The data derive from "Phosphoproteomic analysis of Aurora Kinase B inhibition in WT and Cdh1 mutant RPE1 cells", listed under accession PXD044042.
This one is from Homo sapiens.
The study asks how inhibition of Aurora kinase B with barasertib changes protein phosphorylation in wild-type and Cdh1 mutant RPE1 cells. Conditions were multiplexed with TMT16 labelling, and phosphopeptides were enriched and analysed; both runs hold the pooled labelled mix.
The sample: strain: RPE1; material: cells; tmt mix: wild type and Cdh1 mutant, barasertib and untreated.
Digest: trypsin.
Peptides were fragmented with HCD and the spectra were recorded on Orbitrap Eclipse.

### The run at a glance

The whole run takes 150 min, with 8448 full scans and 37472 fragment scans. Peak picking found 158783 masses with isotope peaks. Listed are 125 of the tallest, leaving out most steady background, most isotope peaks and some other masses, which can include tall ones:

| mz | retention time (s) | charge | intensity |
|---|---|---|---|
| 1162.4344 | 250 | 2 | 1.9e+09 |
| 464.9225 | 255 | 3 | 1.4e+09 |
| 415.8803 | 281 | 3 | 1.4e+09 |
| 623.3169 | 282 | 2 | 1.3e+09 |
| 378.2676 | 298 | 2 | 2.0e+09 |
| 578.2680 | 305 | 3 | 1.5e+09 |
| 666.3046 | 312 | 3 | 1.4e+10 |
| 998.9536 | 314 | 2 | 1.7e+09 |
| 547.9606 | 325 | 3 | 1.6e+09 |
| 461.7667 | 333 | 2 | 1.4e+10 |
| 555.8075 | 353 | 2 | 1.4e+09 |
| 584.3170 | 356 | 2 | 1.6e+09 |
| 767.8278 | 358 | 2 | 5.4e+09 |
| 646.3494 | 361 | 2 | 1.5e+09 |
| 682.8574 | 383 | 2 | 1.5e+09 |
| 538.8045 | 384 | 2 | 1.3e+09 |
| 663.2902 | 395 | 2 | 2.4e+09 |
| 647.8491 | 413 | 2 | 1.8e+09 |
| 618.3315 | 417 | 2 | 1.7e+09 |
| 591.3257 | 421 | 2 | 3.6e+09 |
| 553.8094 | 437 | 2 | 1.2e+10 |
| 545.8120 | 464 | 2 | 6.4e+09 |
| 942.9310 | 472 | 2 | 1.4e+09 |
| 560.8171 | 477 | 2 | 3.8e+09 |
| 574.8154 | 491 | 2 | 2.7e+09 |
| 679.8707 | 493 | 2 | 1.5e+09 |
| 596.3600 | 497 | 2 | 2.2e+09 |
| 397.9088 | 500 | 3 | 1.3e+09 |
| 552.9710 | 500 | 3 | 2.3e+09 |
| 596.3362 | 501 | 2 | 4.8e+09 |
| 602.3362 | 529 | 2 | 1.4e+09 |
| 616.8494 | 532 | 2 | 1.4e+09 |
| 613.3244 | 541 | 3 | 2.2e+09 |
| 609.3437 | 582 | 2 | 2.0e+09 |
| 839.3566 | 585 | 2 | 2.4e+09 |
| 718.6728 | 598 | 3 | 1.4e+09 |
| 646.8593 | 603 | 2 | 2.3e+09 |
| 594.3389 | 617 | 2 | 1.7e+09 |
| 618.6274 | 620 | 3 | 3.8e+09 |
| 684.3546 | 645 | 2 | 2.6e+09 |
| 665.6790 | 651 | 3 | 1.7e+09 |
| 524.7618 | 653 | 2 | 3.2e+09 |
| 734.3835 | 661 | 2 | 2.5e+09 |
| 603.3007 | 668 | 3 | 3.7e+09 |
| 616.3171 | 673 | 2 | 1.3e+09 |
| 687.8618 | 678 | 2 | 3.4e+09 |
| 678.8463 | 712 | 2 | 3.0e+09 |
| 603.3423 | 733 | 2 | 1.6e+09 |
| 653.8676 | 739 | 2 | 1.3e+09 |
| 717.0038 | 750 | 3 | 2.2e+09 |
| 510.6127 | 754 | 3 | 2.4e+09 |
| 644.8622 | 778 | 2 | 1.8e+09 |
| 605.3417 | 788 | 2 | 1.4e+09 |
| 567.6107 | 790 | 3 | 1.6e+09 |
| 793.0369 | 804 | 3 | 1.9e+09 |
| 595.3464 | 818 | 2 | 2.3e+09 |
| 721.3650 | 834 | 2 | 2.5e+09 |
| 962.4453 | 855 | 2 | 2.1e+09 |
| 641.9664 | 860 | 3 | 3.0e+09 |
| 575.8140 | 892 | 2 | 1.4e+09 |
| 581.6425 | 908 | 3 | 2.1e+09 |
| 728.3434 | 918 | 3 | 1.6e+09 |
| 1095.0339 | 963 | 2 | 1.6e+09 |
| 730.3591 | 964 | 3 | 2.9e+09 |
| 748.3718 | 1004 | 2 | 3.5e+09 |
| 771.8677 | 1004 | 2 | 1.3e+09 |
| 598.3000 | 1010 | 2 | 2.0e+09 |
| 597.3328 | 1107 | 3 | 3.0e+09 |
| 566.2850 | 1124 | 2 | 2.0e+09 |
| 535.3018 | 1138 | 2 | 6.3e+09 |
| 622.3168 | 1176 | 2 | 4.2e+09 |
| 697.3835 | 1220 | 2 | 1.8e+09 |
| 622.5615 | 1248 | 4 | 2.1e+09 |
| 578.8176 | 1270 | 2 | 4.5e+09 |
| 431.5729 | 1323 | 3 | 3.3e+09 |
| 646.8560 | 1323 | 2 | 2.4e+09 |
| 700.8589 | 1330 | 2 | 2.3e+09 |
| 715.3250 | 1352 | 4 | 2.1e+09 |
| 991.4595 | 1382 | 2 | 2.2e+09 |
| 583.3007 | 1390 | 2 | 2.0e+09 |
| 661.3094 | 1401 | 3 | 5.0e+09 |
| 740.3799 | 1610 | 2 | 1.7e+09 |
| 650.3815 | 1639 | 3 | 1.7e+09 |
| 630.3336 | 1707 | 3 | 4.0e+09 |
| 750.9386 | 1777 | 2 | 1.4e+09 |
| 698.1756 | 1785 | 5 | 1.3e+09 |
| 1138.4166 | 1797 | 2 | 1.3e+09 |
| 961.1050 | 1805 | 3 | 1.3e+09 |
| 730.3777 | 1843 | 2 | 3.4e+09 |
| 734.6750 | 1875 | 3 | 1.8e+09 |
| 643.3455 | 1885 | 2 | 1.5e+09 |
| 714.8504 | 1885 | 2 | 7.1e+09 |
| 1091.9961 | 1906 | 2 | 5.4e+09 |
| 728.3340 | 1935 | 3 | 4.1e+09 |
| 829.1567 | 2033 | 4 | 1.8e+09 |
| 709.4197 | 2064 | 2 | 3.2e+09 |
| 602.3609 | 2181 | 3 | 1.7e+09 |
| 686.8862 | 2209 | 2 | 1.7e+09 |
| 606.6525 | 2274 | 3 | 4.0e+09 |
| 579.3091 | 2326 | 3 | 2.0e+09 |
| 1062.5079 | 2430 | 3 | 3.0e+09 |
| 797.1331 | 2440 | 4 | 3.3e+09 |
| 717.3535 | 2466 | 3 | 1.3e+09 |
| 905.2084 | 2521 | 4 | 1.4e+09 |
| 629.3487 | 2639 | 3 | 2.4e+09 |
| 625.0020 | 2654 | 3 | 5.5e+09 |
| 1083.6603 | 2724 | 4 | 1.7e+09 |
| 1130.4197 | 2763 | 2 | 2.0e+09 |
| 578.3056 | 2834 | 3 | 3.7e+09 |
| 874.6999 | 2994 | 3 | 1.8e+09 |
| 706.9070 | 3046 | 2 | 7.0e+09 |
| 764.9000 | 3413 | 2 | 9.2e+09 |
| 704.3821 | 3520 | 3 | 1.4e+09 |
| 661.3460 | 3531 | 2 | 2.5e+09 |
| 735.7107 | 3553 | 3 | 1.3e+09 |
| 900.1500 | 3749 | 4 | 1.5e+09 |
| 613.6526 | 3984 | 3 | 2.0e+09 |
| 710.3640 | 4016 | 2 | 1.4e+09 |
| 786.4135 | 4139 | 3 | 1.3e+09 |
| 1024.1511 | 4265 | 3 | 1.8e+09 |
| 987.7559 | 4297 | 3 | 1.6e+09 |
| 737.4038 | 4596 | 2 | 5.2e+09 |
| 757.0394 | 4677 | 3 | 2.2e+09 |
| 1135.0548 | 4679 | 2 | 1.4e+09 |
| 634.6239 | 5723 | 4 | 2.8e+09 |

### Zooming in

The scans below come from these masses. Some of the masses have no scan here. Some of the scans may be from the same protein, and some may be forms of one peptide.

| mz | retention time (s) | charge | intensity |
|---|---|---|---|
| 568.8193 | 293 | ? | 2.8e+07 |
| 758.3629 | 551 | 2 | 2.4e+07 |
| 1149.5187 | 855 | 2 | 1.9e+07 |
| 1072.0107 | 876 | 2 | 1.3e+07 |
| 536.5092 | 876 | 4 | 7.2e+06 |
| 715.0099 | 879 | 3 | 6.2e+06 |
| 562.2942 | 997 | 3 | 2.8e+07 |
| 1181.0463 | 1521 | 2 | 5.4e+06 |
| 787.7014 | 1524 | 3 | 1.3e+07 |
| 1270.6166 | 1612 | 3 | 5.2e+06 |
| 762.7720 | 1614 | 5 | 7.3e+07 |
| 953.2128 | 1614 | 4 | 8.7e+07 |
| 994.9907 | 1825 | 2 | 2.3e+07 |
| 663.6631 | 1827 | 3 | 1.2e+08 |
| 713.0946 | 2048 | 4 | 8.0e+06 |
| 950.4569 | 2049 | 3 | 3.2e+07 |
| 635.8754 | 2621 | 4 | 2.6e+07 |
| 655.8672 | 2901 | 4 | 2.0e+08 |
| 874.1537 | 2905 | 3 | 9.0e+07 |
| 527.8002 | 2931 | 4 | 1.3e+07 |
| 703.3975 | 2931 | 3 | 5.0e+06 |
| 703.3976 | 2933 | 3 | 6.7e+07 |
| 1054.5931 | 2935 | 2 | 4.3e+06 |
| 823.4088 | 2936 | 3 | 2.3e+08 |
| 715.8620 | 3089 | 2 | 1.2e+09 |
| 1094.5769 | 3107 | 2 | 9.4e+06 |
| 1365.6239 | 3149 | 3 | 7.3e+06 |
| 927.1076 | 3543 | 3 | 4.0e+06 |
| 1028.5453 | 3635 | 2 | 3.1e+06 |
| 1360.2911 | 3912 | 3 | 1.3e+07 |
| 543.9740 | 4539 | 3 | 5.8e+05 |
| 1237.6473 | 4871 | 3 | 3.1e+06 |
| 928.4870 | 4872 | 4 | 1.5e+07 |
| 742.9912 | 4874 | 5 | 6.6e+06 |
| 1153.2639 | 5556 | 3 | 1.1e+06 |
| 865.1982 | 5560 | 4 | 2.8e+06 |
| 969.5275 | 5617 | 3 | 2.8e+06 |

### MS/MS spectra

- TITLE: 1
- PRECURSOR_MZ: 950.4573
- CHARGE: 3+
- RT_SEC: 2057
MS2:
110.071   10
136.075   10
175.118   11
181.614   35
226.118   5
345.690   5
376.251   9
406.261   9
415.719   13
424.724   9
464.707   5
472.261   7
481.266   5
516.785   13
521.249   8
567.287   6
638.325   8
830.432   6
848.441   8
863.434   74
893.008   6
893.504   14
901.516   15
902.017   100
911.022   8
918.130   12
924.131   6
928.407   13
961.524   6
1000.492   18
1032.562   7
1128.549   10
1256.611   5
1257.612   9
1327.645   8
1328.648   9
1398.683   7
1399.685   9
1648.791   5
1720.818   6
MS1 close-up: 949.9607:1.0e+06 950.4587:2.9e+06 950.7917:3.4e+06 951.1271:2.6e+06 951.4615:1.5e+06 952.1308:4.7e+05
Candidate peptides: {"[TMTpro]-TQS[Phospho]SASLAASYAAQQHPQAAASYR": "50%", "[TMTpro]-TQSS[Phospho]ASLAASYAAQQHPQAAASYR": "40%"}
From: RNA-binding protein 14 (RBM14, Q96PK6)
Fragment matches for the first candidate:
m/z 175.118: y1 +R
m/z 567.287: y5
m/z 638.325: y6 +A
m/z 863.434: y8 +PQ
m/z 1000.492: y9 +H
m/z 1128.549: y10 +Q
m/z 1256.611: y11 +Q
m/z 1327.645: y12 +A
m/z 1398.683: y13 +A
m/z 1648.791: y15 +SY
m/z 406.261: b1 +[TMTpro]-T
m/z 848.441: b6-H3PO4
m/z 928.407: b6-H2O
m/z 961.524: b7-H3PO4
m/z 1032.562: b8-H3PO4
m/z 226.118: int. PQ
m/z 110.071: imm. H
m/z 136.075: imm. Y
m/z 1328.648: y12 isotope
m/z 1399.685: y13 isotope

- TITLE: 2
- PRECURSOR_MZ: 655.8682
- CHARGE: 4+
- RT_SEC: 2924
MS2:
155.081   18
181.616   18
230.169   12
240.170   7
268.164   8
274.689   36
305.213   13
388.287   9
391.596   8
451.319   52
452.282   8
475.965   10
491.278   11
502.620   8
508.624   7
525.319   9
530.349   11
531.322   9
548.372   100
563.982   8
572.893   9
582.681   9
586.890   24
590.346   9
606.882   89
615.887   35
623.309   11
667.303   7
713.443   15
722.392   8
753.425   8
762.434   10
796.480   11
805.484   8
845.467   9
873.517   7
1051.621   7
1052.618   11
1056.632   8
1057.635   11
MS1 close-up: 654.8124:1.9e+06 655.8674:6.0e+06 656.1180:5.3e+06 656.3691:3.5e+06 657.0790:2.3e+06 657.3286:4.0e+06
Candidate peptides: {"[TMTpro]-K[TMTpro]RPS[Phospho]LPSS[Phospho]PSPGLPK[TMTpro]": "65%", "[TMTpro]-K[TMTpro]RPS[Phospho]LPS[Phospho]SPSPGLPK[TMTpro]": "20%", "none of these": "15%"}
From: Transforming growth factor beta-1-induced transcript 1 protein (TGFB1I1, O43294)
Fragment matches for the first candidate:
m/z 451.319: y1 +K[TMTpro]
m/z 548.372: y2 +P
m/z 274.689: y2++
m/z 530.349: b4-H3PO4++
m/z 586.890: b5-H3PO4++
m/z 762.434: b8-H3PO4++
m/z 268.164: int. PGL
m/z 305.213: tag ion

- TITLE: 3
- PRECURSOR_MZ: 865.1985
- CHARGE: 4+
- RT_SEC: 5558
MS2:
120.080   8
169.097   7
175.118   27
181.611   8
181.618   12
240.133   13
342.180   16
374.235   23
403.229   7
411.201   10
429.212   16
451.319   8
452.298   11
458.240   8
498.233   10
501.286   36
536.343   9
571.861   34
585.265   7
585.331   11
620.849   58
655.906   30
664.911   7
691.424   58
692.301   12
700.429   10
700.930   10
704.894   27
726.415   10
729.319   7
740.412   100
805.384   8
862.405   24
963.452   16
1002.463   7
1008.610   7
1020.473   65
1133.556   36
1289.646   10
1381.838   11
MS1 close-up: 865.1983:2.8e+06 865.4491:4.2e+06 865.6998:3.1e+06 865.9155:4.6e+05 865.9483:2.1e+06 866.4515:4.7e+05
Candidate peptides: {"[TMTpro]-S[Phospho]PK[TMTpro]PAAPAAPPFSSSSGVLGTGLC[Carbamidomethyl]ELDR": "99%"}
From: Transforming growth factor beta-1-induced transcript 1 protein (TGFB1I1, O43294)
Fragment matches:
m/z 175.118: y1 +R
m/z 403.229: y3 +LD
m/z 692.301: y5 +C[Carbamidomethyl]E
m/z 805.384: y6 +L
m/z 862.405: y7 +G
m/z 963.452: y8 +T
m/z 1020.473: y9 +G
m/z 1133.556: y10 +L
m/z 1289.646: y12 +GV
m/z 501.286: b3++ +[TMTpro]-S[Phospho]PK[TMTpro]
m/z 585.331: b5++ +PA
m/z 620.849: b6++ +A
m/z 704.894: b8++ +PA
m/z 740.412: b9++ +A
m/z 1002.463: y9-H2O
m/z 452.298: b3-H3PO4++
m/z 536.343: b5-H3PO4++
m/z 571.861: b6-H3PO4++
m/z 655.906: b8-H3PO4++
m/z 1381.838: b9-H3PO4
m/z 691.424: b9-H3PO4++
m/z 169.097: int. PA
m/z 240.133: int. PAA
m/z 342.180: int. PPF
m/z 429.212: int. PPFS
m/z 120.080: imm. F

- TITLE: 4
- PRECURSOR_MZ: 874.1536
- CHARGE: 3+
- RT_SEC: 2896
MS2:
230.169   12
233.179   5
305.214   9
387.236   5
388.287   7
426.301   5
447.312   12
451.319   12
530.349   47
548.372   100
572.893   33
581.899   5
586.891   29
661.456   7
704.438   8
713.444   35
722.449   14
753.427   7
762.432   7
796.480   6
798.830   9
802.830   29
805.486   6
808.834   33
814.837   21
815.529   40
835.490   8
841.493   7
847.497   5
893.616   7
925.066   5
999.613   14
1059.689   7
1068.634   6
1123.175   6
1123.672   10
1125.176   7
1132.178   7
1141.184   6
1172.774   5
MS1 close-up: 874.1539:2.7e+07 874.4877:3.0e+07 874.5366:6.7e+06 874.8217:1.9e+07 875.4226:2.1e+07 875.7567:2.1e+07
Candidate peptides: {"[TMTpro]-K[TMTpro]RPS[Phospho]LPSS[Phospho]PSPGLPK[TMTpro]": "90%", "[TMTpro]-K[TMTpro]RPS[Phospho]LPS[Phospho]SPSPGLPK[TMTpro]": "5%"}
From: Transforming growth factor beta-1-induced transcript 1 protein (TGFB1I1, O43294)
Fragment matches for the first candidate:
m/z 451.319: y1 +K[TMTpro]
m/z 548.372: y2 +P
m/z 661.456: y3 +L
m/z 815.529: y5 +PG
m/z 999.613: y7 +PS
m/z 893.616: b2 +[TMTpro]-K[TMTpro]R
m/z 447.312: b2++
m/z 1068.634: y8-H3PO4
m/z 1059.689: b4-H3PO4
m/z 530.349: b4-H3PO4++
m/z 1172.774: b5-H3PO4
m/z 586.891: b5-H3PO4++
m/z 762.432: b8-H3PO4++
m/z 841.493: parent-H3PO4+++
m/z 305.214: tag ion

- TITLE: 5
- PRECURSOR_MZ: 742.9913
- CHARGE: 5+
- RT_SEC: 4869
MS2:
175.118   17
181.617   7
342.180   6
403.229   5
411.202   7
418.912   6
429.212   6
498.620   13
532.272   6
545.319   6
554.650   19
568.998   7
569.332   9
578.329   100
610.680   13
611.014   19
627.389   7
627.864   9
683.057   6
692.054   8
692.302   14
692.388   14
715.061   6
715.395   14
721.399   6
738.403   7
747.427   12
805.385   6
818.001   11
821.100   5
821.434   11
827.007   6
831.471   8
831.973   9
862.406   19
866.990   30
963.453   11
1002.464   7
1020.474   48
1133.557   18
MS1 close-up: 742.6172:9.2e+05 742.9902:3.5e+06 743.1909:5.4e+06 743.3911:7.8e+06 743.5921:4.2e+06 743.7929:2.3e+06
Against scan 3, this peptide measures about 253.16 Da heavier. Shared peaks include that scan's y1, y3, y5, y6, y7, y8, y9 and y10. Moved by the same mass, divided by the ion's charge: that scan's b3++ to 627.864 (b5++ here), b6++ to 747.427 (b8++ here), b8++ to 831.471 (b10++ here), b9++ to 866.990 (b11++ here).
Candidate peptides: {"[TMTpro]-PRS[Phospho]PK[TMTpro]PAAPAAPPFSSSSGVLGTGLC[Carbamidomethyl]ELDR": "99%"}
From: Transforming growth factor beta-1-induced transcript 1 protein (TGFB1I1, O43294)
Fragment matches:
m/z 175.118: y1 +R
m/z 403.229: y3 +LD
m/z 532.272: y4 +E
m/z 692.302: y5 +C[Carbamidomethyl]
m/z 805.385: y6 +L
m/z 862.406: y7 +G
m/z 963.453: y8 +T
m/z 1020.474: y9 +G
m/z 1133.557: y10 +L
m/z 627.864: b5++
m/z 418.912: b5+++
m/z 747.427: b8++ +PAA
m/z 498.620: b8+++
m/z 831.471: b10++ +PA
m/z 554.650: b10+++
m/z 866.990: b11++ +A
m/z 578.329: b11+++
m/z 610.680: b12+++ +P
m/z 692.054: b14+++ +PF
m/z 1002.464: y9-H2O
m/z 627.389: b3-H3PO4
m/z 818.001: b11-H3PO4++
m/z 342.180: int. PPF
m/z 429.212: int. PPFS
m/z 611.014: b12+++ isotope
m/z 692.388: b14+++ isotope
m/z 831.973: b10++ isotope

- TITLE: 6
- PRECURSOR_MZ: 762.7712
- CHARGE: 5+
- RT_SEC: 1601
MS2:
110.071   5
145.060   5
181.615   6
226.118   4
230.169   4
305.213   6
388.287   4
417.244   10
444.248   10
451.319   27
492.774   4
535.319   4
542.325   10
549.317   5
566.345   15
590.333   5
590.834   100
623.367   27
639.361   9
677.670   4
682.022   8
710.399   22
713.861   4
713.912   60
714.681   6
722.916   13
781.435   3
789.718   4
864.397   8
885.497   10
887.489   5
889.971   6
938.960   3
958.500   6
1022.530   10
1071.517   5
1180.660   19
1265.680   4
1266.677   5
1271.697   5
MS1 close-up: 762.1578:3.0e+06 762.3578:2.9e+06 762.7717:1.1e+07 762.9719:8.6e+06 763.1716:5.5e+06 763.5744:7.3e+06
Candidate peptides: {"[TMTpro]-ERPAEPLT[Phospho]PPPSYGHQPQTGSGESSGASGDK[TMTpro]": "90%"}
From: Transforming growth factor beta-1-induced transcript 1 protein (TGFB1I1, O43294)
Fragment matches:
m/z 451.319: y1 +K[TMTpro]
m/z 566.345: y2 +D
m/z 623.367: y3 +G
m/z 710.399: y4 +S
m/z 781.435: y5 +A
m/z 887.489: b5
m/z 444.248: b5++
m/z 492.774: b6++ +P
m/z 549.317: b7++ +L
m/z 938.960: b14++
m/z 1071.517: b16++ +HQ
m/z 714.681: b16+++
m/z 789.718: b18+++ +PQ
m/z 1180.660: b8-H3PO4
m/z 590.834: b8-H3PO4++
m/z 639.361: b9-H3PO4++
m/z 889.971: b14-H3PO4++
m/z 958.500: b15-H3PO4++
m/z 1022.530: b16-H3PO4++
m/z 145.060: int. GS
m/z 226.118: int. QP
m/z 110.071: imm. H
m/z 305.213: tag ion

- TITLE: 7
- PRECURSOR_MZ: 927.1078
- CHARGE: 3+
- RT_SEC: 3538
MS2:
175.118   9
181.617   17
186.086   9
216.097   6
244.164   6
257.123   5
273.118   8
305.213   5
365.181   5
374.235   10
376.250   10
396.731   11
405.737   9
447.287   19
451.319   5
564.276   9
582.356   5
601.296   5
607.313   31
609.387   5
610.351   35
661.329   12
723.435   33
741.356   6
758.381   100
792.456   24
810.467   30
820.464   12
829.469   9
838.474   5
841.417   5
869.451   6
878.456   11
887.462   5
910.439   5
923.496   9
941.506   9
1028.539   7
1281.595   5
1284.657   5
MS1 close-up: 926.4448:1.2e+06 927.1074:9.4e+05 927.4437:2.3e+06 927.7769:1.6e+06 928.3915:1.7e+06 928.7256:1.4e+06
Candidate peptides: {"[TMTpro]-AAYLSMSQGAVANANST[Phospho]PPPYER": "90%", "[TMTpro]-AAYLSMSQGAVANANS[Phospho]TPPPYER": "10%"}
From: RNA-binding protein 14 (RBM14, Q96PK6)
Fragment matches for the first candidate:
m/z 175.118: y1 +R
m/z 564.276: y4 +PYE
m/z 661.329: y5 +P
m/z 758.381: y6 +P
m/z 376.250: b1 +[TMTpro]-A
m/z 447.287: b2 +A
m/z 610.351: b3 +Y
m/z 723.435: b4 +L
m/z 810.467: b5 +S
m/z 941.506: b6 +M
m/z 1028.539: b7 +S
m/z 1284.657: b10 +QGA
m/z 741.356: y6-NH3
m/z 841.417: y7-H3PO4
m/z 792.456: b5-H2O
m/z 923.496: b6-H2O
m/z 582.356: a3
m/z 186.086: int. QG
m/z 216.097: int. SQ
m/z 257.123: int. QGA
m/z 273.118: int. SQG
m/z 305.213: tag ion

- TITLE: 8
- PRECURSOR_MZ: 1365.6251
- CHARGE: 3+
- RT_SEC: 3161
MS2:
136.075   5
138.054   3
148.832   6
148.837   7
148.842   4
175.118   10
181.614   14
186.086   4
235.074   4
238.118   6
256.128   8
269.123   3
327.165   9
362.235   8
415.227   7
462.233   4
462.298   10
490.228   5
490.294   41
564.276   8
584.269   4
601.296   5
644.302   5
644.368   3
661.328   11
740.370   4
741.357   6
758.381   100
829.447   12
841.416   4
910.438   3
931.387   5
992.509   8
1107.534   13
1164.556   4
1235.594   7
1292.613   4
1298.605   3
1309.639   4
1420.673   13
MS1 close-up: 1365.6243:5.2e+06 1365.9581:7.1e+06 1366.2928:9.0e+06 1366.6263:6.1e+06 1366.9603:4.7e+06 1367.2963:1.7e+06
Against scan 7, this peptide measures about 1315.55 Da heavier. The peaks in common include scan 7's y1, y4, y5 and y6.
Candidate peptides: {"[TMTpro]-GQPGNAYDGAGQPSAAYLSM[Oxidation]SQGAVANANST[Phospho]PPPYER": "70%", "[TMTpro]-GQPGNAYDGAGQPSAAYLSM[Oxidation]SQGAVANANS[Phospho]TPPPYER": "15%", "none of these": "15%"}
From: RNA-binding protein 14 (RBM14, Q96PK6)
Fragment matches for the first candidate:
m/z 175.118: y1 +R
m/z 564.276: y4 +PYE
m/z 661.328: y5 +P
m/z 758.381: y6 +P
m/z 362.235: b1 +[TMTpro]-G
m/z 490.294: b2 +Q
m/z 644.368: b4 +PG
m/z 829.447: b6 +NA
m/z 992.509: b7 +Y
m/z 1107.534: b8 +D
m/z 1164.556: b9 +G
m/z 1235.594: b10 +A
m/z 1292.613: b11 +G
m/z 1420.673: b12 +Q
m/z 644.302: y5-NH3
m/z 740.370: y6-H2O
m/z 741.357: y6-NH3
m/z 841.416: y7-H3PO4
m/z 1298.605: y12-H3PO4
m/z 462.298: a2
m/z 186.086: int. NA
m/z 235.074: int. SM[Oxidation]
m/z 238.118: int. PSA-H2O
m/z 256.128: int. PSA
m/z 269.123: int. PGN
m/z 327.165: int. PSAA
m/z 490.228: int. PSAAY
m/z 584.269: int. PPPYE
m/z 136.075: imm. Y

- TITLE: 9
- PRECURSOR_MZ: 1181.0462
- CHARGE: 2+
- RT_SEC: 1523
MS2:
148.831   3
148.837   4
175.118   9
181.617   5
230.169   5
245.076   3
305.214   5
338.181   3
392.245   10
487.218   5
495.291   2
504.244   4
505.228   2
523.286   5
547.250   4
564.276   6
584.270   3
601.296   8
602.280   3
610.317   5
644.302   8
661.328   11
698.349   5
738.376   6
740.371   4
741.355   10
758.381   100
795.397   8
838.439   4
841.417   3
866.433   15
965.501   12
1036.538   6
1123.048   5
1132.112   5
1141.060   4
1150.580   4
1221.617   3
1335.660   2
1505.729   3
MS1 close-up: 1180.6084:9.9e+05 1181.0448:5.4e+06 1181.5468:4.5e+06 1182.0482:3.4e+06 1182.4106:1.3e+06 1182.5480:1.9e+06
Compared with scan 7, the neutral mass is about 418.22 Da lighter. Shared peaks include scan 7's y1, y4, y5 and y6. Shifted by that mass: that scan's b5 to 392.245 (b1 here), b6 to 523.286 (b2 here), b7 to 610.317 (b3 here), b10 to 866.433 (b6 here).
Candidate peptides: {"[TMTpro]-SMSQGAVANANST[Phospho]PPPYER": "95%"}
From: RNA-binding protein 14 (RBM14, Q96PK6)
Fragment matches:
m/z 175.118: y1 +R
m/z 564.276: y4 +PYE
m/z 661.328: y5 +P
m/z 758.381: y6 +P
m/z 392.245: b1 +[TMTpro]-S
m/z 523.286: b2 +M
m/z 610.317: b3 +S
m/z 738.376: b4 +Q
m/z 795.397: b5 +G
m/z 866.433: b6 +A
m/z 965.501: b7 +V
m/z 1036.538: b8 +A
m/z 1150.580: b9 +N
m/z 1221.617: b10 +A
m/z 1335.660: b11 +N
m/z 547.250: y4-NH3
m/z 644.302: y5-NH3
m/z 740.371: y6-H2O
m/z 741.355: y6-NH3
m/z 841.417: y7-H3PO4
m/z 1505.729: b13-H3PO4
m/z 495.291: a2
m/z 838.439: a6
m/z 487.218: int. PPYE
m/z 584.270: int. PPPYE
m/z 305.214: tag ion

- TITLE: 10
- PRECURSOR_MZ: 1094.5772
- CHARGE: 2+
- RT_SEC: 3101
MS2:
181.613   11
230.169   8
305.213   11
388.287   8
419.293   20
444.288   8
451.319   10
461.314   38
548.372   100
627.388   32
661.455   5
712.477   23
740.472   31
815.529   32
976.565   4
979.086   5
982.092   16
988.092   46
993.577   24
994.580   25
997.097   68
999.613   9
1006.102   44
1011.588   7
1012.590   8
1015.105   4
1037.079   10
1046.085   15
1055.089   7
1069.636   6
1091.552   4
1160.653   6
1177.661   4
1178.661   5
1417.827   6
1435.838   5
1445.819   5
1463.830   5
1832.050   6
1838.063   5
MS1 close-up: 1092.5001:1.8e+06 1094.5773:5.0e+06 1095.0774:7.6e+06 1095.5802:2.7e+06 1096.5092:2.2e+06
Candidate peptides: {"[TMTpro]-RPS[Phospho]LPSS[Phospho]PSPGLPK[TMTpro]": "40%", "[TMTpro]-RPS[Phospho]LPSSPS[Phospho]PGLPK[TMTpro]": "20%", "[TMTpro]-RPS[Phospho]LPS[Phospho]SPSPGLPK[TMTpro]": "15%", "[TMTpro]-RPSLPSS[Phospho]PS[Phospho]PGLPK[TMTpro]": "10%"}
From: Transforming growth factor beta-1-induced transcript 1 protein (TGFB1I1, O43294)
Fragment matches for the first candidate:
m/z 451.319: y1 +K[TMTpro]
m/z 548.372: y2 +P
m/z 661.455: y3 +L
m/z 815.529: y5 +PG
m/z 999.613: y7 +PS
m/z 461.314: b1 +[TMTpro]-R
m/z 627.388: b3-H3PO4
m/z 740.472: b4-H3PO4
m/z 1091.552: b7-H3PO4
m/z 305.213: tag ion

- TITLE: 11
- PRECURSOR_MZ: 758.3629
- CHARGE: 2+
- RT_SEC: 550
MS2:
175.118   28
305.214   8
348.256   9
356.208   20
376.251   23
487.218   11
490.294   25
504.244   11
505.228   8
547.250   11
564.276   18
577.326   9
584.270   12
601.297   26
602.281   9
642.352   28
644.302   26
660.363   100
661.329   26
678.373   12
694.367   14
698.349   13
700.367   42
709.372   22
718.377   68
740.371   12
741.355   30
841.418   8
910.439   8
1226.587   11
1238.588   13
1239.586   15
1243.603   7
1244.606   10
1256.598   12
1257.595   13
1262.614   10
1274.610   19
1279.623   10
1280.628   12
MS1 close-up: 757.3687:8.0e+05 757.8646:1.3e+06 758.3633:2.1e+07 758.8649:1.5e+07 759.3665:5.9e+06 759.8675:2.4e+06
Against scan 9, this peptide measures about 845.37 Da lighter. Recurring here: scan 9's y1, y4 and y5. Shifted by that mass: that scan's b10 to 376.251 (b1 here), b11 to 490.294 (b2 here).
Candidate peptides: {"[TMTpro]-ANST[Phospho]PPPYER": "99%"}
From: RNA-binding protein 14 (RBM14, Q96PK6)
Fragment matches:
m/z 175.118: y1 +R
m/z 564.276: y4 +PYE
m/z 661.329: y5 +P
m/z 376.251: b1 +[TMTpro]-A
m/z 490.294: b2 +N
m/z 577.326: b3 +S
m/z 547.250: y4-NH3
m/z 644.302: y5-NH3
m/z 740.371: y6-H2O
m/z 741.355: y6-NH3
m/z 841.418: y7-H3PO4
m/z 660.363: b4-H3PO4
m/z 348.256: a1
m/z 709.372: parent-H3PO4++
m/z 487.218: int. PPYE
m/z 584.270: int. PPPYE
m/z 305.214: tag ion

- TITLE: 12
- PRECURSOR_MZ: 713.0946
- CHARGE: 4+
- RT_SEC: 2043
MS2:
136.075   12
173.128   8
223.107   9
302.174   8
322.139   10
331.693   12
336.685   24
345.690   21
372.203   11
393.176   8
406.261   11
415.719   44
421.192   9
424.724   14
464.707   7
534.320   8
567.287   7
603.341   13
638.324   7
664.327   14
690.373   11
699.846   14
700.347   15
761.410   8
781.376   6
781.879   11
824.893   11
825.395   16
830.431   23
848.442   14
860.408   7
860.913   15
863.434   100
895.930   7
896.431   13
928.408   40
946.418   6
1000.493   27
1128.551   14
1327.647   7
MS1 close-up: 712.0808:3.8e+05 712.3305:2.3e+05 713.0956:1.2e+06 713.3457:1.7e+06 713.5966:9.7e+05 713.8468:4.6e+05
Candidate peptides: {"[TMTpro]-TQS[Phospho]SASLAASYAAQQHPQAAASYR": "90%", "[TMTpro]-TQSS[Phospho]ASLAASYAAQQHPQAAASYR": "5%"}
From: RNA-binding protein 14 (RBM14, Q96PK6)
Fragment matches for the first candidate:
m/z 567.287: y5
m/z 638.324: y6 +A
m/z 863.434: y8 +PQ
m/z 1000.493: y9 +H
m/z 1128.551: y10 +Q
m/z 1327.647: y12 +AQ
m/z 664.327: y12++
m/z 699.846: y13++ +A
m/z 781.376: y14++ +Y
m/z 824.893: y15++ +S
m/z 860.408: y16++ +A
m/z 895.930: y17++ +A
m/z 406.261: b1 +[TMTpro]-T
m/z 534.320: b2 +Q
m/z 946.418: b6
m/z 603.341: b3-H3PO4
m/z 690.373: b4-H3PO4
m/z 761.410: b5-H3PO4
m/z 848.442: b6-H3PO4
m/z 928.408: b6-H2O
m/z 322.139: int. ASY
m/z 393.176: int. AASY
m/z 136.075: imm. Y
m/z 700.347: y13++ isotope
m/z 781.879: y14++ isotope
m/z 825.395: y15++ isotope
m/z 896.431: y17++ isotope

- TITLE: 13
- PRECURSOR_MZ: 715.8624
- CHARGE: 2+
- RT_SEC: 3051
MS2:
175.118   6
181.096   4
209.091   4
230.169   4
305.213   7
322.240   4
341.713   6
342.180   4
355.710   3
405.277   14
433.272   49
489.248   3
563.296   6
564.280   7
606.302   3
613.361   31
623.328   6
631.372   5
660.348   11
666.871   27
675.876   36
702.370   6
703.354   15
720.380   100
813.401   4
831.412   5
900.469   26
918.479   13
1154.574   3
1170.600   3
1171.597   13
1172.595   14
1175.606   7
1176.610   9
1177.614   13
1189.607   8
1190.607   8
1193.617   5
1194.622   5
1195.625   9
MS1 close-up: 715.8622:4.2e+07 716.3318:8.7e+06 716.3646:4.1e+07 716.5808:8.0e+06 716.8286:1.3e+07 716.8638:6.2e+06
Candidate peptides: {"[TMTpro]-QPT[Phospho]PPFFGR": "99%"}
From: RNA-binding protein 14 (RBM14, Q96PK6)
Fragment matches:
m/z 175.118: y1 +R
m/z 623.328: y5
m/z 720.380: y6 +P
m/z 433.272: b1 +[TMTpro]-Q
m/z 606.302: y5-NH3
m/z 703.354: y6-NH3
m/z 900.469: y8-H3PO4
m/z 613.361: b3-H3PO4
m/z 405.277: a1
m/z 666.871: parent-H3PO4++
m/z 342.180: int. PPF
m/z 489.248: int. PPFF
m/z 305.213: tag ion

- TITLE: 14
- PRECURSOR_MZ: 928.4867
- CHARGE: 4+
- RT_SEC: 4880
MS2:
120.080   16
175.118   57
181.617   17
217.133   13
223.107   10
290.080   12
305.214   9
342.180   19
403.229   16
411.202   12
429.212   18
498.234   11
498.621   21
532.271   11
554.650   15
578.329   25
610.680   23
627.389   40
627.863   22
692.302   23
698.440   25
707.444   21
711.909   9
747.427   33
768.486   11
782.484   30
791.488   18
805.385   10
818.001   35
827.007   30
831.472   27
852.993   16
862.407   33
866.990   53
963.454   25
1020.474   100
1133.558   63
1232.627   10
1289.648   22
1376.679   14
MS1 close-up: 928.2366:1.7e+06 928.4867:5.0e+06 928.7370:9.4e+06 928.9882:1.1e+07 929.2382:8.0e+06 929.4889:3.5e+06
The same neutral mass as scan 5, at another charge and at about the same time. Shared peaks include that scan's y3, y4, y5, y6, y7, y8, y9 and y10.
Candidate peptides: {"[TMTpro]-PRS[Phospho]PK[TMTpro]PAAPAAPPFSSSSGVLGTGLC[Carbamidomethyl]ELDR": "99%"}
From: Transforming growth factor beta-1-induced transcript 1 protein (TGFB1I1, O43294)
Fragment matches:
m/z 175.118: y1 +R
m/z 403.229: y3 +LD
m/z 532.271: y4 +E
m/z 692.302: y5 +C[Carbamidomethyl]
m/z 805.385: y6 +L
m/z 862.407: y7 +G
m/z 963.454: y8 +T
m/z 1020.474: y9 +G
m/z 1133.558: y10 +L
m/z 1232.627: y11 +V
m/z 1289.648: y12 +G
m/z 1376.679: y13 +S
m/z 627.863: b5++
m/z 711.909: b7++ +PA
m/z 747.427: b8++ +A
m/z 498.621: b8+++
m/z 831.472: b10++ +PA
m/z 554.650: b10+++
m/z 866.990: b11++ +A
m/z 578.329: b11+++
m/z 610.680: b12+++ +P
m/z 627.389: b3-H3PO4
m/z 698.440: b8-H3PO4++
m/z 782.484: b10-H3PO4++
m/z 818.001: b11-H3PO4++
m/z 290.080: int. C[Carbamidomethyl]E
m/z 342.180: int. PPF
m/z 429.212: int. PPFS
m/z 120.080: imm. F
m/z 305.214: tag ion

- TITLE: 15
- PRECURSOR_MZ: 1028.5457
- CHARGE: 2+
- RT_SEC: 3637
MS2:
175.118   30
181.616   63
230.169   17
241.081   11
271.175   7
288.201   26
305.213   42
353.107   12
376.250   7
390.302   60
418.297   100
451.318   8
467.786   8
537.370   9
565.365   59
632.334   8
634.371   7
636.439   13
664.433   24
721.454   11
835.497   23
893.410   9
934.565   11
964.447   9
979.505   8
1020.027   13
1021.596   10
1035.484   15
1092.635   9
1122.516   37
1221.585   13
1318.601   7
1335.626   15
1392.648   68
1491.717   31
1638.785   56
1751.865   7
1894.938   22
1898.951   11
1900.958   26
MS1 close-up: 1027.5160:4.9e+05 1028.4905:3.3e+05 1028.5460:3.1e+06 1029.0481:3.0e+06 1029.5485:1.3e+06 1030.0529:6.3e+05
Candidate peptides: {"[TMTpro]-IFVGNVSAAC[Carbamidomethyl]TSQELR": "99%"}
From: RNA-binding protein 14 (RBM14, Q96PK6)
Fragment matches:
m/z 175.118: y1 +R
m/z 288.201: y2 +L
m/z 632.334: y5 +SQE
m/z 893.410: y7 +C[Carbamidomethyl]T
m/z 964.447: y8 +A
m/z 1035.484: y9 +A
m/z 1122.516: y10 +S
m/z 1221.585: y11 +V
m/z 1335.626: y12 +N
m/z 1392.648: y13 +G
m/z 1491.717: y14 +V
m/z 1638.785: y15 +F
m/z 418.297: b1 +[TMTpro]-I
m/z 565.365: b2 +F
m/z 664.433: b3 +V
m/z 721.454: b4 +G
m/z 835.497: b5 +N
m/z 934.565: b6 +V
m/z 1021.596: b7 +S
m/z 1092.635: b8 +A
m/z 271.175: y2-NH3
m/z 1318.601: y12-NH3
m/z 1751.865: b14-NH3
m/z 390.302: a1
m/z 537.370: a2
m/z 636.439: a3
m/z 1020.027: parent-NH3++
m/z 305.213: tag ion

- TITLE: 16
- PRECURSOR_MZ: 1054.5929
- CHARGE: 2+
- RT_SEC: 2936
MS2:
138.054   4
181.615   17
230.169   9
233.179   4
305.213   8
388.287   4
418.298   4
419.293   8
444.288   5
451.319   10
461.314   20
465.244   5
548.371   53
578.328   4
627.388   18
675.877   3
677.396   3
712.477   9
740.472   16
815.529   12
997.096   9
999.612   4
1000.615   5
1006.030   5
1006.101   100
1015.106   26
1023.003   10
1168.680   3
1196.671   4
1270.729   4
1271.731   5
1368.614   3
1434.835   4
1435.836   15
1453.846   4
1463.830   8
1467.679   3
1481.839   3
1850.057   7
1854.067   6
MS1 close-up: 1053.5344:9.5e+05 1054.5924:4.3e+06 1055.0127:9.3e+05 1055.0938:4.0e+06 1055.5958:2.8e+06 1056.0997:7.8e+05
Relative to scan 4, this peptide measures about 512.27 Da lighter. Shared peaks include that scan's y1, y2, y5 and y7.
Candidate peptides: {"[TMTpro]-RPS[Phospho]LPSSPSPGLPK[TMTpro]": "98%"}
From: Transforming growth factor beta-1-induced transcript 1 protein (TGFB1I1, O43294)
Fragment matches:
m/z 451.319: y1 +K[TMTpro]
m/z 548.371: y2 +P
m/z 815.529: y5 +PGL
m/z 999.612: y7 +PS
m/z 1270.729: y10 +PSS
m/z 461.314: b1 +[TMTpro]-R
m/z 627.388: b3-H3PO4
m/z 740.472: b4-H3PO4
m/z 305.213: tag ion
m/z 1000.615: y7 isotope
m/z 1271.731: y10 isotope

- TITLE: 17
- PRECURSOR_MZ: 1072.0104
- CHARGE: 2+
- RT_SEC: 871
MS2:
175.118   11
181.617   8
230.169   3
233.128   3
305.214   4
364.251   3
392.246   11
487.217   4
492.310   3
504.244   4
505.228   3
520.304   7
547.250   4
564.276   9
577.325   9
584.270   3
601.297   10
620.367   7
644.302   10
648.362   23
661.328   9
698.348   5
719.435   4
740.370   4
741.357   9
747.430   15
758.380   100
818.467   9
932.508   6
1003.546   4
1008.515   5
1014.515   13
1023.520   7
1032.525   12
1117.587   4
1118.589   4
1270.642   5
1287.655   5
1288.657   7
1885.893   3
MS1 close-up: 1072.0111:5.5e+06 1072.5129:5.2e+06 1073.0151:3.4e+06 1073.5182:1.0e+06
Against scan 9, the neutral mass is about 218.07 Da lighter. Shared peaks include scan 9's b1, y1, y4, y5 and y6. Moved by the same mass: scan 9's b4 to 520.304 (b2 here), b5 to 577.325 (b3 here), b6 to 648.362 (b4 here), b7 to 747.430 (b5 here), b8 to 818.467 (b6 here).
Candidate peptides: {"[TMTpro]-SQGAVANANST[Phospho]PPPYER": "85%", "[TMTpro]-SQGAVANANS[Phospho]TPPPYER": "15%"}
From: RNA-binding protein 14 (RBM14, Q96PK6)
Fragment matches for the first candidate:
m/z 175.118: y1 +R
m/z 564.276: y4 +PYE
m/z 661.328: y5 +P
m/z 758.380: y6 +P
m/z 392.246: b1 +[TMTpro]-S
m/z 520.304: b2 +Q
m/z 577.325: b3 +G
m/z 648.362: b4 +A
m/z 747.430: b5 +V
m/z 818.467: b6 +A
m/z 932.508: b7 +N
m/z 1003.546: b8 +A
m/z 1117.587: b9 +N
m/z 547.250: y4-NH3
m/z 644.302: y5-NH3
m/z 740.370: y6-H2O
m/z 741.357: y6-NH3
m/z 1287.655: b11-H3PO4
m/z 364.251: a1
m/z 492.310: a2
m/z 620.367: a4
m/z 719.435: a5
m/z 487.217: int. PPYE
m/z 584.270: int. PPPYE
m/z 305.214: tag ion
m/z 1118.589: b9 isotope
m/z 1288.657: b11-H3PO4 isotope

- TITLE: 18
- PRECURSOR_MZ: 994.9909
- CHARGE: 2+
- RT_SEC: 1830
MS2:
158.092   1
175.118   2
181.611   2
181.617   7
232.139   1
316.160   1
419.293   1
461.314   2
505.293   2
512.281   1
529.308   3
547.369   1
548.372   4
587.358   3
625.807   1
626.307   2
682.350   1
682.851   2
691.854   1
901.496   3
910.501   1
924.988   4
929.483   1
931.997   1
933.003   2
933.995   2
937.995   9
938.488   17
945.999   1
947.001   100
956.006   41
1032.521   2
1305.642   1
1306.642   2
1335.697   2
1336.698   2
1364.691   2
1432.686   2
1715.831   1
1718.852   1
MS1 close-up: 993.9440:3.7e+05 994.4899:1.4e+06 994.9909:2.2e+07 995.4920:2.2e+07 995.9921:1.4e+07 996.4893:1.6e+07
Candidate peptides: {"[TMTpro]-RGS[Phospho]LC[Carbamidomethyl]ATC[Carbamidomethyl]GLPVTGR": "75%", "[TMTpro]-RGSLC[Carbamidomethyl]AT[Phospho]C[Carbamidomethyl]GLPVTGR": "15%"}
From: Transforming growth factor beta-1-induced transcript 1 protein (TGFB1I1, O43294)
Fragment matches for the first candidate:
m/z 175.118: y1 +R
m/z 232.139: y2 +G
m/z 529.308: y5 +PVT
m/z 461.314: b1 +[TMTpro]-R
m/z 158.092: y1-NH3
m/z 316.160: y3-NH3
m/z 512.281: y5-NH3
m/z 587.358: b3-H3PO4
m/z 945.999: parent-H3PO4++

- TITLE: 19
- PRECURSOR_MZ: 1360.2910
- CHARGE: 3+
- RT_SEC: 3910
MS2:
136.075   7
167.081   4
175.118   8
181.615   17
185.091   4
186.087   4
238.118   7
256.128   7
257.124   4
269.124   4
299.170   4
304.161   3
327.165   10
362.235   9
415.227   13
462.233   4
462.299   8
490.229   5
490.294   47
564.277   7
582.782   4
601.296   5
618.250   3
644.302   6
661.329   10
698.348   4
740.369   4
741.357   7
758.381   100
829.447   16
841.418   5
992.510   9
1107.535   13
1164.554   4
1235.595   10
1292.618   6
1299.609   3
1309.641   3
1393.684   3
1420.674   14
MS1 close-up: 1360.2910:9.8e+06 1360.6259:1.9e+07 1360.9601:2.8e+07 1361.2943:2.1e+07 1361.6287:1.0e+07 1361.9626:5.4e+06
Against scan 7, this peptide measures about 1299.55 Da heavier. The peaks in common include that scan's y1, y4, y5 and y6.
Candidate peptides: {"[TMTpro]-GQPGNAYDGAGQPSAAYLSMSQGAVANANST[Phospho]PPPYER": "65%", "[TMTpro]-GQPGNAYDGAGQPSAAYLSMS[Phospho]QGAVANANSTPPPYER": "5%", "[TMTpro]-GQPGNAYDGAGQPSAAYLS[Phospho]MSQGAVANANSTPPPYER": "5%", "[TMTpro]-GQPGNAYDGAGQPSAAYLSMSQGAVANANS[Phospho]TPPPYER": "5%", "none of these": "20%"}
From: RNA-binding protein 14 (RBM14, Q96PK6)
Fragment matches for the first candidate:
m/z 175.118: y1 +R
m/z 304.161: y2 +E
m/z 564.277: y4 +PY
m/z 661.329: y5 +P
m/z 758.381: y6 +P
m/z 362.235: b1 +[TMTpro]-G
m/z 490.294: b2 +Q
m/z 829.447: b6
m/z 992.510: b7 +Y
m/z 1107.535: b8 +D
m/z 1164.554: b9 +G
m/z 1235.595: b10 +A
m/z 1292.618: b11 +G
m/z 1420.674: b12 +Q
m/z 644.302: y5-NH3
m/z 740.369: y6-H2O
m/z 741.357: y6-NH3
m/z 841.418: y7-H3PO4
m/z 462.299: a2
m/z 167.081: int. PS-H2O
m/z 185.091: int. PS
m/z 186.087: int. NA
m/z 238.118: int. PSA-H2O
m/z 256.128: int. PSA
m/z 257.124: int. AGQ
m/z 269.124: int. PGN
m/z 299.170: int. GAVA
m/z 327.165: int. PSAA
m/z 490.229: int. PSAAY
m/z 618.250: int. PGNAYD
m/z 136.075: imm. Y

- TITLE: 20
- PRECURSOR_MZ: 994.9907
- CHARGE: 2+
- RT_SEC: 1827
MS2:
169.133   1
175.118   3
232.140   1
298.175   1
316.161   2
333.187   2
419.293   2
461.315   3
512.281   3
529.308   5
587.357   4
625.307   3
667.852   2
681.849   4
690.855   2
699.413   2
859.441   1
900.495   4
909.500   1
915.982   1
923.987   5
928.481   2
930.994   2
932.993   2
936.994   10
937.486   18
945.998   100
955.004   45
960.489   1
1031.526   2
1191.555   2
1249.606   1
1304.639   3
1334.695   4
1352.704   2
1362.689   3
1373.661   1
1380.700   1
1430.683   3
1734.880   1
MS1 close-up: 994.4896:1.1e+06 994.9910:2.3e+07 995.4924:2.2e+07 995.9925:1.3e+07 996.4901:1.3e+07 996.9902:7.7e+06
Candidate peptides: {"[TMTpro]-RGS[Phospho]LC[Carbamidomethyl]ATC[Carbamidomethyl]GLPVTGR": "99%"}
From: Transforming growth factor beta-1-induced transcript 1 protein (TGFB1I1, O43294)
Fragment matches:
m/z 175.118: y1 +R
m/z 232.140: y2 +G
m/z 333.187: y3 +T
m/z 529.308: y5 +PV
m/z 699.413: y7 +GL
m/z 859.441: y8 +C[Carbamidomethyl]
m/z 960.489: y9 +T
m/z 1031.526: y10 +A
m/z 1191.555: y11 +C[Carbamidomethyl]
m/z 1304.639: y12 +L
m/z 461.315: b1 +[TMTpro]-R
m/z 316.161: y3-NH3
m/z 512.281: y5-NH3
m/z 1373.661: y13-H3PO4
m/z 1430.683: y14-H3PO4
m/z 587.357: b3-H3PO4
m/z 1249.606: b9-H3PO4
m/z 625.307: b9-H3PO4++
m/z 1362.689: b10-H3PO4
m/z 681.849: b10-H3PO4++
m/z 945.998: parent-H3PO4++
m/z 298.175: int. PVT

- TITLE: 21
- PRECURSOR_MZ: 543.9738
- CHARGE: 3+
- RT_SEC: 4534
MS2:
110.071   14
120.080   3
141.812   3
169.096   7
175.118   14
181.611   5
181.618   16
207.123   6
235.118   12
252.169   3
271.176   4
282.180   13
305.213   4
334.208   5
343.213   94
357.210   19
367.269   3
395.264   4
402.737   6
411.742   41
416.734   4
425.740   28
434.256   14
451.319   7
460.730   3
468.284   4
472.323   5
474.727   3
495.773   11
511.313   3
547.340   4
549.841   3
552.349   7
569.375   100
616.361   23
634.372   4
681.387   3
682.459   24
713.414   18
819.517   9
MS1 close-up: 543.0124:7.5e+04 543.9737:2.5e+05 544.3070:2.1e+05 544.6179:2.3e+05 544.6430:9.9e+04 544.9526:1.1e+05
Candidate peptides: {"[TMTpro]-ELS[Phospho]PHLPALIR": "99%"}
From: Ski oncogene (SKI, P12755)
Fragment matches:
m/z 175.118: y1 +R
m/z 472.323: y4 +ALI
m/z 569.375: y5 +P
m/z 682.459: y6 +L
m/z 819.517: y7 +H
m/z 434.256: b1 +[TMTpro]-E
m/z 547.340: b2 +L
m/z 474.727: b5++ +S[Phospho]PH
m/z 271.176: y2-NH3
m/z 552.349: y5-NH3
m/z 549.841: y10-H3PO4++
m/z 616.361: b3-H3PO4
m/z 713.414: b4-H3PO4
m/z 425.740: b5-H3PO4++
m/z 511.313: parent-H3PO4+++
m/z 169.096: int. PA
m/z 207.123: int. PH-CO
m/z 235.118: int. PH
m/z 282.180: int. LPA
m/z 395.264: int. LPAL
m/z 110.071: imm. H
m/z 305.213: tag ion

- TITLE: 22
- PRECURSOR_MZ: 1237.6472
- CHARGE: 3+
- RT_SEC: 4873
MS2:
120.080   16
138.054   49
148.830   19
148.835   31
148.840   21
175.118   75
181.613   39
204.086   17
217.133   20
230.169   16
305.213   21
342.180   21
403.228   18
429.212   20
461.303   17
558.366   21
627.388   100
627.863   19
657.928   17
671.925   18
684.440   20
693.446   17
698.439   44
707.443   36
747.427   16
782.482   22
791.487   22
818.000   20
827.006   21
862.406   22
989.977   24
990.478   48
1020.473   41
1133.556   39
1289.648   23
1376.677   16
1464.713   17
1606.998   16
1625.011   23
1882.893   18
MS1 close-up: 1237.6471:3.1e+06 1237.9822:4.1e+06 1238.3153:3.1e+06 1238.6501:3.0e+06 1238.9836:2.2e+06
The same neutral mass as scan 5, at another charge and at about the same time. The peaks in common include scan 5's b5++, b8++, y1, y3, y7, y9 and y10.
Candidate peptides: {"[TMTpro]-PRS[Phospho]PK[TMTpro]PAAPAAPPFSSSSGVLGTGLC[Carbamidomethyl]ELDR": "70%", "[TMTpro]-PRSPK[TMTpro]PAAPAAPPFSSS[Phospho]SGVLGTGLC[Carbamidomethyl]ELDR": "10%", "[TMTpro]-PRSPK[TMTpro]PAAPAAPPFS[Phospho]SSSGVLGTGLC[Carbamidomethyl]ELDR": "5%", "[TMTpro]-PRSPK[TMTpro]PAAPAAPPFSS[Phospho]SSGVLGTGLC[Carbamidomethyl]ELDR": "5%"}
From: Transforming growth factor beta-1-induced transcript 1 protein (TGFB1I1, O43294)
Fragment matches for the first candidate:
m/z 175.118: y1 +R
m/z 403.228: y3 +LD
m/z 862.406: y7
m/z 1020.473: y9 +GT
m/z 1133.556: y10 +L
m/z 1289.648: y12 +GV
m/z 1376.677: y13 +S
m/z 989.977: y19++
m/z 558.366: b2 +[TMTpro]-PR
m/z 627.863: b5++ +S[Phospho]PK[TMTpro]
m/z 747.427: b8++ +PAA
m/z 627.388: b3-H3PO4
m/z 698.439: b8-H3PO4++
m/z 782.482: b10-H3PO4++
m/z 818.000: b11-H3PO4++
m/z 342.180: int. PPF
m/z 429.212: int. PPFS
m/z 120.080: imm. F
m/z 305.213: tag ion
m/z 990.478: y19++ isotope

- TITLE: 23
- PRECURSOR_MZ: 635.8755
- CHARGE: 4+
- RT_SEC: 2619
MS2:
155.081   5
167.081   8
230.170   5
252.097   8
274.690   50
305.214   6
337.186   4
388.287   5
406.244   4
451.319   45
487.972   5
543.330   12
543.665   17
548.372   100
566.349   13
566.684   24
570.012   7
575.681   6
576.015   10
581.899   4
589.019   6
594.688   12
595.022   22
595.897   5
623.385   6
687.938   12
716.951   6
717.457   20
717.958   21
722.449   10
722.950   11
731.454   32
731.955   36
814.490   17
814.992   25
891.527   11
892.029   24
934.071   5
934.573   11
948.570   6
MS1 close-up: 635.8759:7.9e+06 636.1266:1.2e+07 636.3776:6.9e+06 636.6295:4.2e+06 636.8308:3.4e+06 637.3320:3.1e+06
Candidate peptides: {"[TMTpro]-K[TMTpro]RPSLPSSPS[Phospho]PGLPK[TMTpro]": "65%", "[TMTpro]-K[TMTpro]RPSLPSS[Phospho]PSPGLPK[TMTpro]": "30%"}
From: Transforming growth factor beta-1-induced transcript 1 protein (TGFB1I1, O43294)
Fragment matches for the first candidate:
m/z 451.319: y1 +K[TMTpro]
m/z 548.372: y2 +P
m/z 274.690: y2++
m/z 595.897: b5++
m/z 687.938: b7++ +PS
m/z 731.454: b8++ +S
m/z 487.972: b8+++
m/z 722.449: b8-H2O++
m/z 814.490: b10-H3PO4++
m/z 891.527: b12-H3PO4++
m/z 155.081: int. PG
m/z 305.214: tag ion
m/z 722.950: b8-H2O++ isotope
m/z 731.955: b8++ isotope
m/z 814.992: b10-H3PO4++ isotope

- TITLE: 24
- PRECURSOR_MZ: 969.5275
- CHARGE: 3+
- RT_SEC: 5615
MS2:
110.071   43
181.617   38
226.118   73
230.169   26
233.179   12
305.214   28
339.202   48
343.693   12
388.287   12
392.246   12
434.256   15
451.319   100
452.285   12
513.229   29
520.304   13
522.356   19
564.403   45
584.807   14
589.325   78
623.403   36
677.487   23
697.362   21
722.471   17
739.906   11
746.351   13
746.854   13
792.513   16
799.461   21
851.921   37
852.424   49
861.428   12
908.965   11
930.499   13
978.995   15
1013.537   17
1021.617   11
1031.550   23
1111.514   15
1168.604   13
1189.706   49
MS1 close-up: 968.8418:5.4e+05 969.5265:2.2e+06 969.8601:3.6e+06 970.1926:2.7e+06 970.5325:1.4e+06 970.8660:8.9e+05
Candidate peptides: {"[TMTpro]-SQS[Phospho]PLMTHPQILPATQDILK[TMTpro]": "99%"}
From: Histone-lysine N-methyltransferase MECOM (MECOM, Q03112)
Fragment matches:
m/z 451.319: y1 +K[TMTpro]
m/z 564.403: y2 +L
m/z 677.487: y3 +I
m/z 792.513: y4 +D
m/z 1021.617: y6 +TQ
m/z 1189.706: y8 +PA
m/z 392.246: b1 +[TMTpro]-S
m/z 520.304: b2 +Q
m/z 746.351: b10++
m/z 589.325: b3-H3PO4
m/z 799.461: b5-H3PO4
m/z 930.499: b6-H3PO4
m/z 1031.550: b7-H3PO4
m/z 1111.514: b7-H2O
m/z 1168.604: b8-H3PO4
m/z 584.807: b8-H3PO4++
m/z 697.362: b10-H3PO4++
m/z 226.118: int. PQ
m/z 339.202: int. PQI
m/z 452.285: int. PQIL
m/z 513.229: int. PATQD
m/z 110.071: imm. H
m/z 305.214: tag ion
m/z 746.854: b10++ isotope

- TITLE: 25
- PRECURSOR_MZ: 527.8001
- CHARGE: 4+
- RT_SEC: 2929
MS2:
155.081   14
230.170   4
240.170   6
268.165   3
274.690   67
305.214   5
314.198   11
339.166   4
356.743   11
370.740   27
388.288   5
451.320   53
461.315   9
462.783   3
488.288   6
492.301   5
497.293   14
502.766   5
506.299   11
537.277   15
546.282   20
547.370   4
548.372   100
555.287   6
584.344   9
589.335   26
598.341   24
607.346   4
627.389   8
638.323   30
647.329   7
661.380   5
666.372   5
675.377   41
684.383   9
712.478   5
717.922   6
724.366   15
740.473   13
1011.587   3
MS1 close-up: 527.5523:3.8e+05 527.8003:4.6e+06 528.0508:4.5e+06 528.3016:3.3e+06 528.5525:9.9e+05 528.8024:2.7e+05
The same neutral mass as scan 16, at another charge and at about the same time. Shared peaks include that scan's b1, y1 and y2.
Candidate peptides: {"[TMTpro]-RPS[Phospho]LPSSPSPGLPK[TMTpro]": "99%"}
From: Transforming growth factor beta-1-induced transcript 1 protein (TGFB1I1, O43294)
Fragment matches:
m/z 451.320: y1 +K[TMTpro]
m/z 548.372: y2 +P
m/z 274.690: y2++
m/z 461.315: b1 +[TMTpro]-R
m/z 555.287: b7++
m/z 647.329: b9++ +PS
m/z 724.366: b11++ +PG
m/z 627.389: b3-H3PO4
m/z 314.198: b3-H3PO4++
m/z 740.473: b4-H3PO4
m/z 370.740: b4-H3PO4++
m/z 462.783: b6-H3PO4++
m/z 502.766: b6-H2O++
m/z 1011.587: b7-H3PO4
m/z 506.299: b7-H3PO4++
m/z 546.282: b7-H2O++
m/z 598.341: b9-H3PO4++
m/z 638.323: b9-H2O++
m/z 675.377: b11-H3PO4++
m/z 155.081: int. PG
m/z 268.165: int. PGL
m/z 339.166: int. PSPG
m/z 305.214: tag ion

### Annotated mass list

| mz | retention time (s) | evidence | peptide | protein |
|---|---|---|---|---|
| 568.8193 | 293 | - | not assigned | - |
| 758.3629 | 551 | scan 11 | [TMTpro]-ANST[Phospho]PPPYER | RBM14 |
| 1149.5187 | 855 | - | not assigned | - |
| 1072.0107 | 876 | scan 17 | [TMTpro]-SQGAVANANST[Phospho]PPPYER (site uncertain) | RBM14 |
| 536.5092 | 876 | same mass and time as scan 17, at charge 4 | [TMTpro]-SQGAVANANST[Phospho]PPPYER (site uncertain) | RBM14 |
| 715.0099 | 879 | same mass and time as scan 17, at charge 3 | [TMTpro]-SQGAVANANST[Phospho]PPPYER (site uncertain) | RBM14 |
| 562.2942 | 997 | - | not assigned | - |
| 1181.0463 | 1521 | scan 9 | [TMTpro]-SMSQGAVANANST[Phospho]PPPYER | RBM14 |
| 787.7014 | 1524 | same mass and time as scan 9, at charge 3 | [TMTpro]-SMSQGAVANANST[Phospho]PPPYER | RBM14 |
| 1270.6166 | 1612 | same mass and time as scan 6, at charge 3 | [TMTpro]-ERPAEPLT[Phospho]PPPSYGHQPQTGSGESSGASGDK[TMTpro] | TGFB1I1 |
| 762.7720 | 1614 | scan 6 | [TMTpro]-ERPAEPLT[Phospho]PPPSYGHQPQTGSGESSGASGDK[TMTpro] | TGFB1I1 |
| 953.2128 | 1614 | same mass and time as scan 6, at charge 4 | [TMTpro]-ERPAEPLT[Phospho]PPPSYGHQPQTGSGESSGASGDK[TMTpro] | TGFB1I1 |
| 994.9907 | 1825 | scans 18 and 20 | [TMTpro]-RGS[Phospho]LC[Carbamidomethyl]ATC[Carbamidomethyl]GLPVTGR | TGFB1I1 |
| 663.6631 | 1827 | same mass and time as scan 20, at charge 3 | [TMTpro]-RGS[Phospho]LC[Carbamidomethyl]ATC[Carbamidomethyl]GLPVTGR | TGFB1I1 |
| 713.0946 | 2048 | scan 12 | [TMTpro]-TQS[Phospho]SASLAASYAAQQHPQAAASYR (site uncertain) | RBM14 |
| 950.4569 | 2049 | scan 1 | [TMTpro]-TQS[Phospho]SASLAASYAAQQHPQAAASYR (site uncertain) | RBM14 |
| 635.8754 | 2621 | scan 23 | [TMTpro]-K[TMTpro]RPSLPSSPS[Phospho]PGLPK[TMTpro] (site uncertain) | TGFB1I1 |
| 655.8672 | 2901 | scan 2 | [TMTpro]-K[TMTpro]RPS[Phospho]LPSS[Phospho]PSPGLPK[TMTpro] (site uncertain) | TGFB1I1 |
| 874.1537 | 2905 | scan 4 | [TMTpro]-K[TMTpro]RPS[Phospho]LPSS[Phospho]PSPGLPK[TMTpro] (site uncertain) | TGFB1I1 |
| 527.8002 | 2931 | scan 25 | [TMTpro]-RPS[Phospho]LPSSPSPGLPK[TMTpro] | TGFB1I1 |
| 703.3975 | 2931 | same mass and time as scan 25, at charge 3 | [TMTpro]-RPS[Phospho]LPSSPSPGLPK[TMTpro] | TGFB1I1 |
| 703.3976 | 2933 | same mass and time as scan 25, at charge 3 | [TMTpro]-RPS[Phospho]LPSSPSPGLPK[TMTpro] | TGFB1I1 |
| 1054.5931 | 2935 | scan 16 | [TMTpro]-RPS[Phospho]LPSSPSPGLPK[TMTpro] | TGFB1I1 |
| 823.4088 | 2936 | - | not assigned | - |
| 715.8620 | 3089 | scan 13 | [TMTpro]-QPT[Phospho]PPFFGR | RBM14 |
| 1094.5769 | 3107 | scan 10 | [TMTpro]-RPS[Phospho]LPSS[Phospho]PSPGLPK[TMTpro] (site uncertain) | TGFB1I1 |
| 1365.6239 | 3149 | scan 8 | [TMTpro]-GQPGNAYDGAGQPSAAYLSM[Oxidation]SQGAVANANST[Phospho]PPPYER (site uncertain) | RBM14 |
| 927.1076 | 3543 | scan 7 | [TMTpro]-AAYLSMSQGAVANANST[Phospho]PPPYER (site uncertain) | RBM14 |
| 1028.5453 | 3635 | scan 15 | [TMTpro]-IFVGNVSAAC[Carbamidomethyl]TSQELR | RBM14 |
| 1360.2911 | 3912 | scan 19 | [TMTpro]-GQPGNAYDGAGQPSAAYLSMSQGAVANANST[Phospho]PPPYER (site uncertain) | RBM14 |
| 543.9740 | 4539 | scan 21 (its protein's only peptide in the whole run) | [TMTpro]-ELS[Phospho]PHLPALIR | SKI (rests on one peptide) |
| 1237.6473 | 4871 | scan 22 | [TMTpro]-PRS[Phospho]PK[TMTpro]PAAPAAPPFSSSSGVLGTGLC[Carbamidomethyl]ELDR (site uncertain) | TGFB1I1 |
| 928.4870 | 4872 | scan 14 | [TMTpro]-PRS[Phospho]PK[TMTpro]PAAPAAPPFSSSSGVLGTGLC[Carbamidomethyl]ELDR | TGFB1I1 |
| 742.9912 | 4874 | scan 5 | [TMTpro]-PRS[Phospho]PK[TMTpro]PAAPAAPPFSSSSGVLGTGLC[Carbamidomethyl]ELDR | TGFB1I1 |
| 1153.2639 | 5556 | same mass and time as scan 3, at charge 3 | [TMTpro]-S[Phospho]PK[TMTpro]PAAPAAPPFSSSSGVLGTGLC[Carbamidomethyl]ELDR | TGFB1I1 |
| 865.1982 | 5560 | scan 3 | [TMTpro]-S[Phospho]PK[TMTpro]PAAPAAPPFSSSSGVLGTGLC[Carbamidomethyl]ELDR | TGFB1I1 |
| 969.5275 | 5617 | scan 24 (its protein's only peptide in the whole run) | [TMTpro]-SQS[Phospho]PLMTHPQILPATQDILK[TMTpro] | MECOM (rests on one peptide) |

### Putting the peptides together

- Scans 1, 7, 8, 9, 11, 12, 13, 15, 17 and 19: 8 peptides of RNA-binding protein 14 (RBM14, Q96PK6). These scans cover residues 81-96, 204-212 and 518-578 of its 669 residues.
- Scans 2, 3, 4, 5, 6, 10, 14, 16, 18, 20, 22, 23 and 25: 6 peptides of Transforming growth factor beta-1-induced transcript 1 protein (TGFB1I1, O43294). These scans cover residues 26-56, 66-95, 134-148 and 401-415 of its 461 residues.